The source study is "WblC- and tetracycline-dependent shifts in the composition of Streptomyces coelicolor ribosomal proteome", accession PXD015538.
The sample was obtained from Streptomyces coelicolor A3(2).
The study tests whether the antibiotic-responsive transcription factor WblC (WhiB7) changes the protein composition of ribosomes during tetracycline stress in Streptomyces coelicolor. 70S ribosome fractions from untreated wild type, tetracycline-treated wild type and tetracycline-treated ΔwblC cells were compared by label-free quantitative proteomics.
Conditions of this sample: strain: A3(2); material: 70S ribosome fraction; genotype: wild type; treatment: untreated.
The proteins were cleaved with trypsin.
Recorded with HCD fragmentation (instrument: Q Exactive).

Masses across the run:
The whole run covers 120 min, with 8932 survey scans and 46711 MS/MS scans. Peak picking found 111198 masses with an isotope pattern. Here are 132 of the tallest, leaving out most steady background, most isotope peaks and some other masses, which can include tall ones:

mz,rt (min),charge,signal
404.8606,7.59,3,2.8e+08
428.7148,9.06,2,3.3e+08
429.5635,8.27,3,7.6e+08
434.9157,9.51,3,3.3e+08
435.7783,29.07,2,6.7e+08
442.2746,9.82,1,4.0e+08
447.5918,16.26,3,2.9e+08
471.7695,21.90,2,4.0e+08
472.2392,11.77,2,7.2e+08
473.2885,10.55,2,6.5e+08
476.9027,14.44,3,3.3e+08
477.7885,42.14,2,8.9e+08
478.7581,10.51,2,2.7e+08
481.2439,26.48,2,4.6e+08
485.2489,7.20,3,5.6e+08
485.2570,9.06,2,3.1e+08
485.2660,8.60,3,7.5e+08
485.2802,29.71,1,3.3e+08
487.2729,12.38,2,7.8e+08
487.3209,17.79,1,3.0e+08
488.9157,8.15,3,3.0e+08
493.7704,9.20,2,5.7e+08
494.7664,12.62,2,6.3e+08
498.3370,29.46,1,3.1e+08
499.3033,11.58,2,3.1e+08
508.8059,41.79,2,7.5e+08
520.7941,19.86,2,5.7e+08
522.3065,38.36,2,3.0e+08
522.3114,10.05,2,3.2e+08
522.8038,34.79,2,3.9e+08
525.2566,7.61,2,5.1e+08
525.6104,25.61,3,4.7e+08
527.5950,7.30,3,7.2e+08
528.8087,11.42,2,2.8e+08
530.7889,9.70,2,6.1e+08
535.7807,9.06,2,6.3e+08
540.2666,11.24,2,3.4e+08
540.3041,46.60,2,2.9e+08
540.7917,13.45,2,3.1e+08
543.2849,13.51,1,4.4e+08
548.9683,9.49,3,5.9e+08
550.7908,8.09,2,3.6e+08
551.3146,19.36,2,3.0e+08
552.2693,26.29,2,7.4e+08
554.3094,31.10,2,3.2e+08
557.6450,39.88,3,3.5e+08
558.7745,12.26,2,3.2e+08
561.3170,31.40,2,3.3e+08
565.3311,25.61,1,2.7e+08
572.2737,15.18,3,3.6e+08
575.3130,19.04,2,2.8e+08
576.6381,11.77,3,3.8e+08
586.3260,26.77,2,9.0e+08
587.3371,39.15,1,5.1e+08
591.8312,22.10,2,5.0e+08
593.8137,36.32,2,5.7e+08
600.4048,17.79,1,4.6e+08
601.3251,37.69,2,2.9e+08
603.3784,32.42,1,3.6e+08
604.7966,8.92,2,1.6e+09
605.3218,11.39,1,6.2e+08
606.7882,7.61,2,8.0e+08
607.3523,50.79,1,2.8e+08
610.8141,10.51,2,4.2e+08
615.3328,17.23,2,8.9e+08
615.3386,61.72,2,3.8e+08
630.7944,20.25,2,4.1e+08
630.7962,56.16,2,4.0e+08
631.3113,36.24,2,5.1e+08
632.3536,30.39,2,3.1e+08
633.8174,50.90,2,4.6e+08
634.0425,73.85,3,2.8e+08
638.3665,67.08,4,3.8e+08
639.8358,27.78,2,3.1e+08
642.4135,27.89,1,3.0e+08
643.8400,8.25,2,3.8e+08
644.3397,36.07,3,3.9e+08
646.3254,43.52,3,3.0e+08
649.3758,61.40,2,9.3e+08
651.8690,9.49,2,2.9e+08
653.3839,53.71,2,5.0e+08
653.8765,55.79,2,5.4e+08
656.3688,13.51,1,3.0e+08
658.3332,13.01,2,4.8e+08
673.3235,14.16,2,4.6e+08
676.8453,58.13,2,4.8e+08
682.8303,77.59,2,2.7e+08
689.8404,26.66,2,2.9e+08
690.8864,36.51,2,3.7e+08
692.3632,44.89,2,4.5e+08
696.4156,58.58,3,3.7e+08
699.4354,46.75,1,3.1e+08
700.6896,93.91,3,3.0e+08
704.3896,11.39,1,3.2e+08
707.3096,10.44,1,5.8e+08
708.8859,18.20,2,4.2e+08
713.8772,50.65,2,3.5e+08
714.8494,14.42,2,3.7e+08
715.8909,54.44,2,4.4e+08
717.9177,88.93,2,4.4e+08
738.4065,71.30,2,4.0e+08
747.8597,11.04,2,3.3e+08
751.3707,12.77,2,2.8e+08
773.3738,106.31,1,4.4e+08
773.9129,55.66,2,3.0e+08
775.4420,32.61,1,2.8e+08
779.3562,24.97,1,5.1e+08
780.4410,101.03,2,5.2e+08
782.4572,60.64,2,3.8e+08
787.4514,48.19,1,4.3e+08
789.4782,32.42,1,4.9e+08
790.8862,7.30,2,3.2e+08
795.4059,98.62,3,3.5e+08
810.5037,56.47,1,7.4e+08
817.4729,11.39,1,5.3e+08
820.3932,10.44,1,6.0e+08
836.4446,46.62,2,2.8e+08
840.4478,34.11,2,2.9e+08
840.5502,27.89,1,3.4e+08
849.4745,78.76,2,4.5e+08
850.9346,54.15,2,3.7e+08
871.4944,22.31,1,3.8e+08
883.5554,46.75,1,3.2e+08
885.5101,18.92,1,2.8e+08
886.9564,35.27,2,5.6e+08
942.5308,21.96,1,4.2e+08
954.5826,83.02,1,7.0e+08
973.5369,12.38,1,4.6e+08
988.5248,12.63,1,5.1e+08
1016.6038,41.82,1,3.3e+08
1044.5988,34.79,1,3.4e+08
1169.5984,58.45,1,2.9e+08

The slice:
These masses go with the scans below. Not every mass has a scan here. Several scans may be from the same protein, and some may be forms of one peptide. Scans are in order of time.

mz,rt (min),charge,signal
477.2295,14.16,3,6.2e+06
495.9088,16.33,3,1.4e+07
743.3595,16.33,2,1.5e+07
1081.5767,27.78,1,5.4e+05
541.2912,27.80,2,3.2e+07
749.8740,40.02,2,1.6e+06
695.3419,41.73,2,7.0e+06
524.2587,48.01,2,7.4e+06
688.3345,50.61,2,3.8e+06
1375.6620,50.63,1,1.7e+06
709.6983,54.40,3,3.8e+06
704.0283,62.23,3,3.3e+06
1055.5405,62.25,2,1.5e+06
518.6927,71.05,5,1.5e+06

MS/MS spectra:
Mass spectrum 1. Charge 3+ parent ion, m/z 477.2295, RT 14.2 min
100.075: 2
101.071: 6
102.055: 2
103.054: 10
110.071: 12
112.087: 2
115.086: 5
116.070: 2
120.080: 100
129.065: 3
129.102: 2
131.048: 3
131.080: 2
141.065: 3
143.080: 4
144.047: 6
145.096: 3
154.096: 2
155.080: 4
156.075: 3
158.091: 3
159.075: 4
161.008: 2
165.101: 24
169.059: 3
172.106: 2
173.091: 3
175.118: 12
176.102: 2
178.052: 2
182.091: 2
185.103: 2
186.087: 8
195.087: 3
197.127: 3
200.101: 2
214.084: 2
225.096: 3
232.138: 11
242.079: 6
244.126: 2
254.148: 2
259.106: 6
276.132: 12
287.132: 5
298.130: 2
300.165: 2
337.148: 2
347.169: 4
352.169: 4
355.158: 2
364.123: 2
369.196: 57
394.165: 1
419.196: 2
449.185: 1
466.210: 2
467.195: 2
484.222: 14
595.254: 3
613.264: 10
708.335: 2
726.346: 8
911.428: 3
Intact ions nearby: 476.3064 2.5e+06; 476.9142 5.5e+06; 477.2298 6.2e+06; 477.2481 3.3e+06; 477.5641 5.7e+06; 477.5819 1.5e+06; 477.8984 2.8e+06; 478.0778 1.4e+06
Identified fragments: 120.080 imm(F), 369.196 y3, 484.222 y4, 110.071 imm(H), 175.118 y1, 276.132 b2, 232.138 y2, 613.264 y5, 726.346 y6, 186.087 internal-GQ, 101.071 imm(Q), 259.106 b2-NH3, 115.086 internal-AA-CO, 287.132 internal-TGQ, 143.080 internal-AA, 352.169 y3-NH3, 159.075 internal-TG, 155.080 internal-AT-H2O, 347.169 b3, 158.091 y1-NH3, 173.091 internal-AT, 911.428 y8, 195.087 internal-HG, 145.096 internal-AT-CO, 595.254 y5-H2O, 141.065 internal-TG-H2O, 466.210 y4-H2O, 172.106 internal-QA-CO, 467.195 y4-NH3, 419.196 y7-NH3 2+, 708.335 y6-H2O, 112.087 imm(R-NH3), 102.055 imm(E), 244.126 internal-AAT, 298.130 y5-H2O 2+, 185.103 y3 2+, 200.101 internal-QA, 131.080 internal-TG-CO
Interpretation: FQAATGQLEN[+0.9840]HGR [secure, 99%]
From: Large ribosomal subunit protein uL29 (rpmC, Q9L0D2)

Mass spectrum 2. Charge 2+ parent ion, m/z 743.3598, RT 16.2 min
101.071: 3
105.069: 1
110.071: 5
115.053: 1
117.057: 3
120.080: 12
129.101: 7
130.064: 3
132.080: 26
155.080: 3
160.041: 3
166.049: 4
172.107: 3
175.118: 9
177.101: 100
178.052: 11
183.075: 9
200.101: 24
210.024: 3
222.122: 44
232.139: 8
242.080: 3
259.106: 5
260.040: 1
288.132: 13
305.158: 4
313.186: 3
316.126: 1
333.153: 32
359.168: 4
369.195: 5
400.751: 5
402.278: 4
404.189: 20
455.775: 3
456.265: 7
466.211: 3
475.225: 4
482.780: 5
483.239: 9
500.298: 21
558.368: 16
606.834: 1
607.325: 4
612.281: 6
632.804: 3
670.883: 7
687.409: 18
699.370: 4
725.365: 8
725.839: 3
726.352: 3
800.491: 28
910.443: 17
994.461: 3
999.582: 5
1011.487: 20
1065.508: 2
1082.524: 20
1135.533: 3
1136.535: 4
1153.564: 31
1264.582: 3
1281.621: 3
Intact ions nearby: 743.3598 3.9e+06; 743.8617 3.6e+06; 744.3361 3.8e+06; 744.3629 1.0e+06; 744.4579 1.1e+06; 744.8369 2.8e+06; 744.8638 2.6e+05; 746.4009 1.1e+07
Against scan 1, this peptide measures about 56.04 Da heavier. Shared peaks include scan 1's y1, y2 and y3.
Identified fragments: 177.101 a1, 333.153 b2, 1153.564 y11, 200.101 internal-QA, 1011.487 y9, 404.189 b3, 1082.524 y10, 910.443 y8, 120.080 imm(F), 175.118 y1, 483.239 y4, 725.365 y6, 232.139 y2, 612.281 y5, 369.195 y3, 110.071 imm(H), 475.225 b4, 1136.535 y11-NH3, 305.158 a2, 1264.582 y12-NH3, 172.107 internal-QA-CO, 994.461 y9-NH3, 466.211 y4-NH3, 101.071 imm(Q), 1281.621 y12, 632.804 y12-NH3 2+, 1065.508 y10-NH3, 316.126 b2-NH3
Interpretation: [+57.0215]-FQAATGQLENHGR [probable, 85%]; else something unlisted [outside chance, 15%]
From: Large ribosomal subunit protein uL29 (rpmC, Q9L0D2)

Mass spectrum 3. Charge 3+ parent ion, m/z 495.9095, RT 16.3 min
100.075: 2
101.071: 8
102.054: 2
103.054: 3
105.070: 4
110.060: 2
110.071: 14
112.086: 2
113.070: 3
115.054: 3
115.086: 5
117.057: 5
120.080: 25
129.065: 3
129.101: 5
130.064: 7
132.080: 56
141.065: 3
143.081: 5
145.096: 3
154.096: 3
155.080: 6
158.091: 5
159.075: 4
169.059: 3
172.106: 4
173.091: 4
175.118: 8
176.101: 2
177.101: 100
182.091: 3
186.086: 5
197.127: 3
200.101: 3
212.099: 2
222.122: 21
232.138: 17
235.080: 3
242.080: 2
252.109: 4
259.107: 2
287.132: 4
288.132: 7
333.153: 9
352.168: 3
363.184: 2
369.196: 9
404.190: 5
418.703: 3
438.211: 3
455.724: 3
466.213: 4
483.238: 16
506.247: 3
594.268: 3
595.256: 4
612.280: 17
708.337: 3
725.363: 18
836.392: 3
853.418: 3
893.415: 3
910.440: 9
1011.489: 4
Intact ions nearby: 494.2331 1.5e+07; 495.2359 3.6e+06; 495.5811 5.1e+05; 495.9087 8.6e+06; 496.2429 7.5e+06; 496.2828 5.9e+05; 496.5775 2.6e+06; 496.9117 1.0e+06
The same neutral mass as scan 2, at another charge and at about the same time. Shared peaks include scan 2's y1, y2, y3, y4, y5, y6, y8 and y9.
Identified fragments: 177.101 a1, 120.080 imm(F), 725.363 y6, 612.280 y5, 232.138 y2, 483.238 y4, 110.071 imm(H), 333.153 b2, 910.440 y8, 369.196 y3, 175.118 y1, 101.071 imm(Q), 155.080 internal-AT-H2O, 115.086 internal-AA-CO, 186.086 internal-GQ, 158.091 y1-NH3, 143.081 internal-AA, 404.190 b3, 466.213 y4-NH3, 173.091 internal-AT, 287.132 internal-TGQ, 1011.489 y9, 172.106 internal-QA-CO, 159.075 internal-TG, 595.256 y5-NH3, 252.109 internal-NH, 594.268 y5-H2O, 418.703 y7-NH3 2+, 352.168 y3-NH3, 200.101 internal-QA, 145.096 internal-AT-CO, 836.392 y7-NH3, 141.065 internal-TG-H2O, 506.247 y9 2+, 708.337 y6-NH3, 893.415 y8-NH3, 853.418 y7, 455.724 y8 2+, 102.054 imm(E), 112.086 imm(R-NH3), 363.184 y6 2+
Interpretation: [+57.0215]-FQAATGQLENHGR [favoured, 75%]; else something unlisted [outside chance, 25%]
From: Large ribosomal subunit protein uL29 (rpmC, Q9L0D2), if the peptide is right

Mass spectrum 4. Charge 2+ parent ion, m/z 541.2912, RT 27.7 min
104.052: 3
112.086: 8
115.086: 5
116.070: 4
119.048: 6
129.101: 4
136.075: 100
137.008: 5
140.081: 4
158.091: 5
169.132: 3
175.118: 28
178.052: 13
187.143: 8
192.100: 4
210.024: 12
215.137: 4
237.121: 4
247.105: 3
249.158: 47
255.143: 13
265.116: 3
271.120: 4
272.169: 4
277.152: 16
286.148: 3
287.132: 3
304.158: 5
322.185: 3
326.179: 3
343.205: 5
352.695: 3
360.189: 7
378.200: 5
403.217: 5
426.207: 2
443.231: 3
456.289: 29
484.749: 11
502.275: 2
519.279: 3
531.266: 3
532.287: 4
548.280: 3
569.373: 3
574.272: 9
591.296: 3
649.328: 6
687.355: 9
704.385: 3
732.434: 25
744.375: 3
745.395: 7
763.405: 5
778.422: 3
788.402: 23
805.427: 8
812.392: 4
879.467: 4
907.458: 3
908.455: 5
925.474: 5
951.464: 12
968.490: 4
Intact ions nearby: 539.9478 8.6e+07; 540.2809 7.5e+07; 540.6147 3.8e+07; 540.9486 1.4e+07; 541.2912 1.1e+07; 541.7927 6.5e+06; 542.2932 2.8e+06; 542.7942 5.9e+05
Identified fragments: 136.075 imm(Y), 249.158 a2, 175.118 y1, 788.402 y6-NH3, 277.152 b2, 951.464 y7-NH3, 484.749 y7 2+, 574.272 y4-NH3, 687.355 y5-NH3, 805.427 y6, 187.143 internal-TL-CO, 112.086 imm(R-NH3), 360.189 b3-H2O, 158.091 y1-NH3, 403.217 y6 2+, 304.158 y2, 378.200 b3, 968.490 y7, 215.137 internal-TL, 532.287 p-H2O 2+, 237.121 internal-YT-CO, 879.467 a7, 247.105 internal-YT-H2O, 265.116 internal-YT, 352.695 y5 2+, 907.458 b7, 104.052 imm(M), 443.231 y3-NH3, 778.422 b6, 286.148 y2-H2O, 591.296 y4, 287.132 y2-NH3, 704.385 y5, 502.275 internal-TLMR
Interpretation: IYTLMRER [secure, 99%]
From: Large ribosomal subunit protein uL29 (rpmC, Q9L0D2)

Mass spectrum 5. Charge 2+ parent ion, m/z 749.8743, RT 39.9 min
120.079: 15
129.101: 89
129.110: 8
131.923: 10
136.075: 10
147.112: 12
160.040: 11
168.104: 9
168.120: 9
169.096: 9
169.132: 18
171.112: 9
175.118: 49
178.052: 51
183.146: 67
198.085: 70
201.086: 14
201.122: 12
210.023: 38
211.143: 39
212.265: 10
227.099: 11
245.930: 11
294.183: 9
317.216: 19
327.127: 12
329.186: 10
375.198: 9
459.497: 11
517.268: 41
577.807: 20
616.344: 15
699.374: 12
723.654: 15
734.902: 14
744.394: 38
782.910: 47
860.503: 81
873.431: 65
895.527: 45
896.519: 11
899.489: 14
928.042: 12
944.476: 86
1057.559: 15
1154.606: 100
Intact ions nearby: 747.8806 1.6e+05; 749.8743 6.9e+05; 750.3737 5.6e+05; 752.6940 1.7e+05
Identified fragments: 1154.606 y11, 944.476 y9, 198.085 b3-H2O, 183.146 internal-PL-CO, 873.431 y8, 175.118 y1, 517.268 y5, 211.143 internal-PL, 744.394 y7, 577.807 y11 2+, 616.344 y6, 1057.559 y10, 201.086 internal-AE, 327.127 b4-H2O, 227.099 internal-EP, 375.198 y3, 171.112 internal-VA
Interpretation: GSAEPLAEQVAAAER [secure, 99%]
From: Integral membrane protein (SCO0863, Q9RCU8)

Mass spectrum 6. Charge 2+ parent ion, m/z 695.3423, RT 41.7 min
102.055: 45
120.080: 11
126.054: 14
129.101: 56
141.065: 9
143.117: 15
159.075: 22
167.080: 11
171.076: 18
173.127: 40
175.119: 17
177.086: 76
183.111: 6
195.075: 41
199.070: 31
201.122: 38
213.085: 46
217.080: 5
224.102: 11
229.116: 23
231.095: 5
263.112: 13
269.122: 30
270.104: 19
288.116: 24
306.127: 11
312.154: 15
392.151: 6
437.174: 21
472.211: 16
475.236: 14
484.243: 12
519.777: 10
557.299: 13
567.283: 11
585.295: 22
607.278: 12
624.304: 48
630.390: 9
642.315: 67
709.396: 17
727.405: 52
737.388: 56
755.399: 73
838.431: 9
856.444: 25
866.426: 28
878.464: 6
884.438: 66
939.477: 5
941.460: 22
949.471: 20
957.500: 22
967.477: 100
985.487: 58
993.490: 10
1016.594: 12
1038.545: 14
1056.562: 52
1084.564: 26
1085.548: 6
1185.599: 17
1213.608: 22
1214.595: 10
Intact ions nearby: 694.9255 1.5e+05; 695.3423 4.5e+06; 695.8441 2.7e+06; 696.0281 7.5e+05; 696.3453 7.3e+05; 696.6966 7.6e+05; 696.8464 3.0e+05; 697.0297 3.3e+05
Identified fragments: 967.477 b8-H2O, 177.086 y2, 755.399 b6, 642.315 b5, 884.438 b7, 985.487 b8, 737.388 b6-H2O, 727.405 a6, 1056.562 a9, 624.304 b5-H2O, 213.085 internal-ET-H2O, 102.055 imm(E), 173.127 internal-TV-CO, 201.122 internal-TV, 199.070 internal-ES-H2O, 866.426 b7-H2O, 1084.564 b9, 856.444 a7, 288.116 y3-H2O, 229.116 internal-VE, 159.075 a1, 585.295 b4, 1185.599 y11-H2O, 472.211 b3, 557.299 a4, 484.243 b8-H2O 2+, 306.127 y3, 567.283 b4-H2O, 183.111 internal-TV-H2O, 231.095 internal-ET, 217.080 internal-ES
Interpretation: [+57.0215]-ERELGIETVESA [uncertain, 60%]; else ERE[+57.0215]LGIETVESA [outside chance, 10%]; else something unlisted [outside chance, 30%]
Too few site-determining ions to place the modification firmly.
From: Large ribosomal subunit protein uL29 (rpmC, Q9L0D2), if the peptide is right

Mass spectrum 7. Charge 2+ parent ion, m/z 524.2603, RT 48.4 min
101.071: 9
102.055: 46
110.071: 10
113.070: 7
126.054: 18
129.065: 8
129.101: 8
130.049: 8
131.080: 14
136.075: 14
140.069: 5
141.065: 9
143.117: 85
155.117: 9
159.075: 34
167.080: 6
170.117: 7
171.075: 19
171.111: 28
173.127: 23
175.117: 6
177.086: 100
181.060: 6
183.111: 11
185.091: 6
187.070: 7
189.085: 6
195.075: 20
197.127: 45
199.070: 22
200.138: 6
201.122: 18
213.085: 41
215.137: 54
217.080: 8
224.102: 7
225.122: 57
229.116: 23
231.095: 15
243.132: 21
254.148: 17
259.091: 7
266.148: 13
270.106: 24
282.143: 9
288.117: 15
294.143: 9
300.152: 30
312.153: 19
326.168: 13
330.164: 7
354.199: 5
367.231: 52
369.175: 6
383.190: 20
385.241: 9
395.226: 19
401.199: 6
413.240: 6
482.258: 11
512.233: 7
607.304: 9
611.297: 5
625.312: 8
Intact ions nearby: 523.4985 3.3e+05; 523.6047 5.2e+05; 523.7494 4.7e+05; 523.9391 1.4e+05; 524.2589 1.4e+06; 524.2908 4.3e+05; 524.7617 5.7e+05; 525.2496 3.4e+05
Identified fragments: 177.086 y2, 225.122 b2-H2O, 215.137 a2, 102.055 a1, 159.075 y2-H2O, 300.152 b3, 243.132 b2, 395.226 b4-H2O, 312.153 internal-ETV-H2O, 288.117 y3-H2O, 282.143 b3-H2O, 625.312 b6-H2O, 330.164 internal-ETV, 413.240 b4
Interpretation: ELGIETVESA [probable, 90%]
From: Large ribosomal subunit protein uL29 (rpmC, Q9L0D2)

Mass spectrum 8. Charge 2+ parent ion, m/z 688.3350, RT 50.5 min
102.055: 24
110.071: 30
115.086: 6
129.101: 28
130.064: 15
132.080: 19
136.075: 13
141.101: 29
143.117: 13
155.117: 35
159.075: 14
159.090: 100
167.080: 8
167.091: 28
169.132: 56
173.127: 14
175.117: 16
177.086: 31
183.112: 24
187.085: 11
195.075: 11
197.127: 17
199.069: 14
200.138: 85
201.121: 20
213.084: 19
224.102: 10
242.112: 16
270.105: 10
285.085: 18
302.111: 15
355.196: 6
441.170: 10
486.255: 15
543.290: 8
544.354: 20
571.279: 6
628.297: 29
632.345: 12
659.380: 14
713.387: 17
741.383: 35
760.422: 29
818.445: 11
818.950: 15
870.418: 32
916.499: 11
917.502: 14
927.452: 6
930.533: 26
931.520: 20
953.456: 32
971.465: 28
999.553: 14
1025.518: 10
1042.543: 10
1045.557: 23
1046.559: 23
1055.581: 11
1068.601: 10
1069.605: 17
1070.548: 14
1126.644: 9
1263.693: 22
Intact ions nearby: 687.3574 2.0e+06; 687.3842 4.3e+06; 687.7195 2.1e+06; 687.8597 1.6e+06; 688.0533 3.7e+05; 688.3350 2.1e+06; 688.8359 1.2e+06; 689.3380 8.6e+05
Relative to scan 7, this peptide measures about 328.15 Da heavier. Shared peaks include that scan's y2. Shifted by that mass: scan 7's b2 to 571.279 (b4 here), b3 to 628.297 (b5 here), b4 to 741.383 (b6 here).
Identified fragments: 741.383 b6, 953.456 b8-H2O, 870.418 b7, 177.086 y2, 628.297 b5, 971.465 b8, 102.055 imm(E), 713.387 a6, 159.075 y2-H2O, 1070.548 b9, 441.170 b3-NH3, 1042.543 a9, 571.279 b4
Interpretation: [+43.0058]-ERELGIETVESA [probable, 85%]; else something unlisted [outside chance, 15%]
From: Large ribosomal subunit protein uL29 (rpmC, Q9L0D2)

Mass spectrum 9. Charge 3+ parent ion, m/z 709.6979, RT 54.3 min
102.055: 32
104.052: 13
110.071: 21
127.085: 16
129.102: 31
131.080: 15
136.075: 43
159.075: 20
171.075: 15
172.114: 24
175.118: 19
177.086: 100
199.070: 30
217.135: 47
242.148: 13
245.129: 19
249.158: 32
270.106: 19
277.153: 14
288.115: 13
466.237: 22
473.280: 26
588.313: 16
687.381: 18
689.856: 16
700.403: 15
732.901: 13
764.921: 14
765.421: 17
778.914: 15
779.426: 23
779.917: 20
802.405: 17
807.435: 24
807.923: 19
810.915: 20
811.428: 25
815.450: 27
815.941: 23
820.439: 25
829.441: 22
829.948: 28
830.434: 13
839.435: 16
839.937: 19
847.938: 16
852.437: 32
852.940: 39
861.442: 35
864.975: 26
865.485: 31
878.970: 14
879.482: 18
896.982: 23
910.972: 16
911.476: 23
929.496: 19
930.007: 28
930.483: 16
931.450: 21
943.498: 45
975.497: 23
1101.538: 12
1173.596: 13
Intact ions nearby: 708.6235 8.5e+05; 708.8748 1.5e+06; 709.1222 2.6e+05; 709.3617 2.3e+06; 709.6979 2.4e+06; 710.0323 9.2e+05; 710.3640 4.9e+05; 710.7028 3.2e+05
Identified fragments: 177.086 y2, 136.075 imm(Y), 852.940 b14-H2O 2+ M+1, 861.442 b14 2+, 249.158 a2, 102.055 imm(E), 852.437 b14-H2O 2+, 975.497 b16 2+, 911.476 b15 2+ M+1, 810.915 b13 2+, 159.075 y2-H2O, 802.405 b13-NH3 2+, 910.972 b15 2+, 689.856 b11 2+, 277.153 b2, 104.052 imm(M), 288.115 y3-H2O
Interpretation: IYTLM[+15.9949]RERELGIETVESA with an M+1 precursor [favoured, 75%]; else something unlisted [outside chance, 25%]
From: Large ribosomal subunit protein uL29 (rpmC, Q9L0D2), if the peptide is right

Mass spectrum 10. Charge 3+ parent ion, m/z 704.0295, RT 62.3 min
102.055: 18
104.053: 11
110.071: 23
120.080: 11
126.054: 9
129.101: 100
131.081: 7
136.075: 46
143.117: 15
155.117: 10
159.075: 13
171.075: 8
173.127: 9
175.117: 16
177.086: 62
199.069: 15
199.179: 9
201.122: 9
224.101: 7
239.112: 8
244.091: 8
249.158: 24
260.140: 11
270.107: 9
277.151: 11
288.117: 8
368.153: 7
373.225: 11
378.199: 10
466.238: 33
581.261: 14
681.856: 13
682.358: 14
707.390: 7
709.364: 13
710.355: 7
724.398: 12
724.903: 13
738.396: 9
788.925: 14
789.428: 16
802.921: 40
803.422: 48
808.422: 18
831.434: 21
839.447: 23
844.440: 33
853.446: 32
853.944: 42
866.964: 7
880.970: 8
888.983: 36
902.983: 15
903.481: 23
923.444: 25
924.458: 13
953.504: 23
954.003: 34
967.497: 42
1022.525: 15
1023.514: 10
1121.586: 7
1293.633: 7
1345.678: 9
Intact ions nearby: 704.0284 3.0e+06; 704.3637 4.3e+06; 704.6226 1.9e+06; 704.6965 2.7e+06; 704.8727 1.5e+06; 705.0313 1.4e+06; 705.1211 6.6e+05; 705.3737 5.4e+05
Identified fragments: 177.086 y2, 803.422 b13 2+ M+1, 136.075 imm(Y), 853.944 b14 2+ M+1, 967.497 b16 2+, 802.921 b13 2+, 844.440 b14-H2O 2+, 853.446 b14 2+, 249.158 a2, 903.481 b15 2+ M+1, 102.055 imm(E), 902.983 b15 2+, 682.358 b11 2+ M+1, 159.075 y2-H2O, 681.856 b11 2+, 277.151 b2, 104.053 imm(M), 378.199 b3, 738.396 b12 2+, 1345.678 b11-NH3, 288.117 y3-H2O
Interpretation: IYTLMRERELGIETVESA [probable, 90%]
From: Large ribosomal subunit protein uL29 (rpmC, Q9L0D2)

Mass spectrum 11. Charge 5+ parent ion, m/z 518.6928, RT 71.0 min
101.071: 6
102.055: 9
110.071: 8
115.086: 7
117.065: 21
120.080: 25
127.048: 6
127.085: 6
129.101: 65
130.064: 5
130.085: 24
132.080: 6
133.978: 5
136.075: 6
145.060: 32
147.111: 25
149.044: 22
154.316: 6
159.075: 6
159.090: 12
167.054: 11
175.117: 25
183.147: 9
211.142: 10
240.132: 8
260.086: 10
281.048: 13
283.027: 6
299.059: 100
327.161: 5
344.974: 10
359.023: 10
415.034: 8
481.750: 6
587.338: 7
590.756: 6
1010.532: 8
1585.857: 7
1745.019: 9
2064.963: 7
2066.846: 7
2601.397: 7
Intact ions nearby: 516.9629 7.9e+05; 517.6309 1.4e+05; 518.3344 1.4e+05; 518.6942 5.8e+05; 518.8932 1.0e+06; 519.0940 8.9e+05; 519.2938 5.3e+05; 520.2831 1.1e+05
Identified fragments: no assignments
Interpretation: no reliable match

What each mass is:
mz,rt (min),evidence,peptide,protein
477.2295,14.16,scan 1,FQAATGQLEN[+0.9840]HGR,rpmC
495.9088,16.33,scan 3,[+57.0215]-FQAATGQLENHGR (uncertain),"rpmC, if the peptide is right"
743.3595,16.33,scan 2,[+57.0215]-FQAATGQLENHGR,rpmC
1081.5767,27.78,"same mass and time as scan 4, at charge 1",IYTLMRER,rpmC
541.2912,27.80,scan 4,IYTLMRER,rpmC
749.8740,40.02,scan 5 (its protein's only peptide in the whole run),GSAEPLAEQVAAAER,Integral membrane protein (Q9RCU8) (rests on one peptide)
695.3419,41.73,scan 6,[+57.0215]-ERELGIETVESA (uncertain),"rpmC, if the peptide is right"
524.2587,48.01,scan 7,ELGIETVESA,rpmC
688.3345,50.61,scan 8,[+43.0058]-ERELGIETVESA,rpmC
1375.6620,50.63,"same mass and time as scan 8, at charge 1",[+43.0058]-ERELGIETVESA,rpmC
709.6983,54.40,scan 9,IYTLM[+15.9949]RERELGIETVESA with an M+1 precursor (uncertain),"rpmC, if the peptide is right"
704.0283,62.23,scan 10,IYTLMRERELGIETVESA,rpmC
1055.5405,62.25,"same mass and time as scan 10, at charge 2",IYTLMRERELGIETVESA,rpmC
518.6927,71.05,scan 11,unassigned,-

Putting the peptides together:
- Scans 1, 2, 4, 7, 8 and 10: 5 peptides of Large ribosomal subunit protein uL29 (rpmC, Q9L0D2). These scans cover residues 34-46 and 57-74 of its 74 residues. Scans 3, 6 and 9 may belong here too.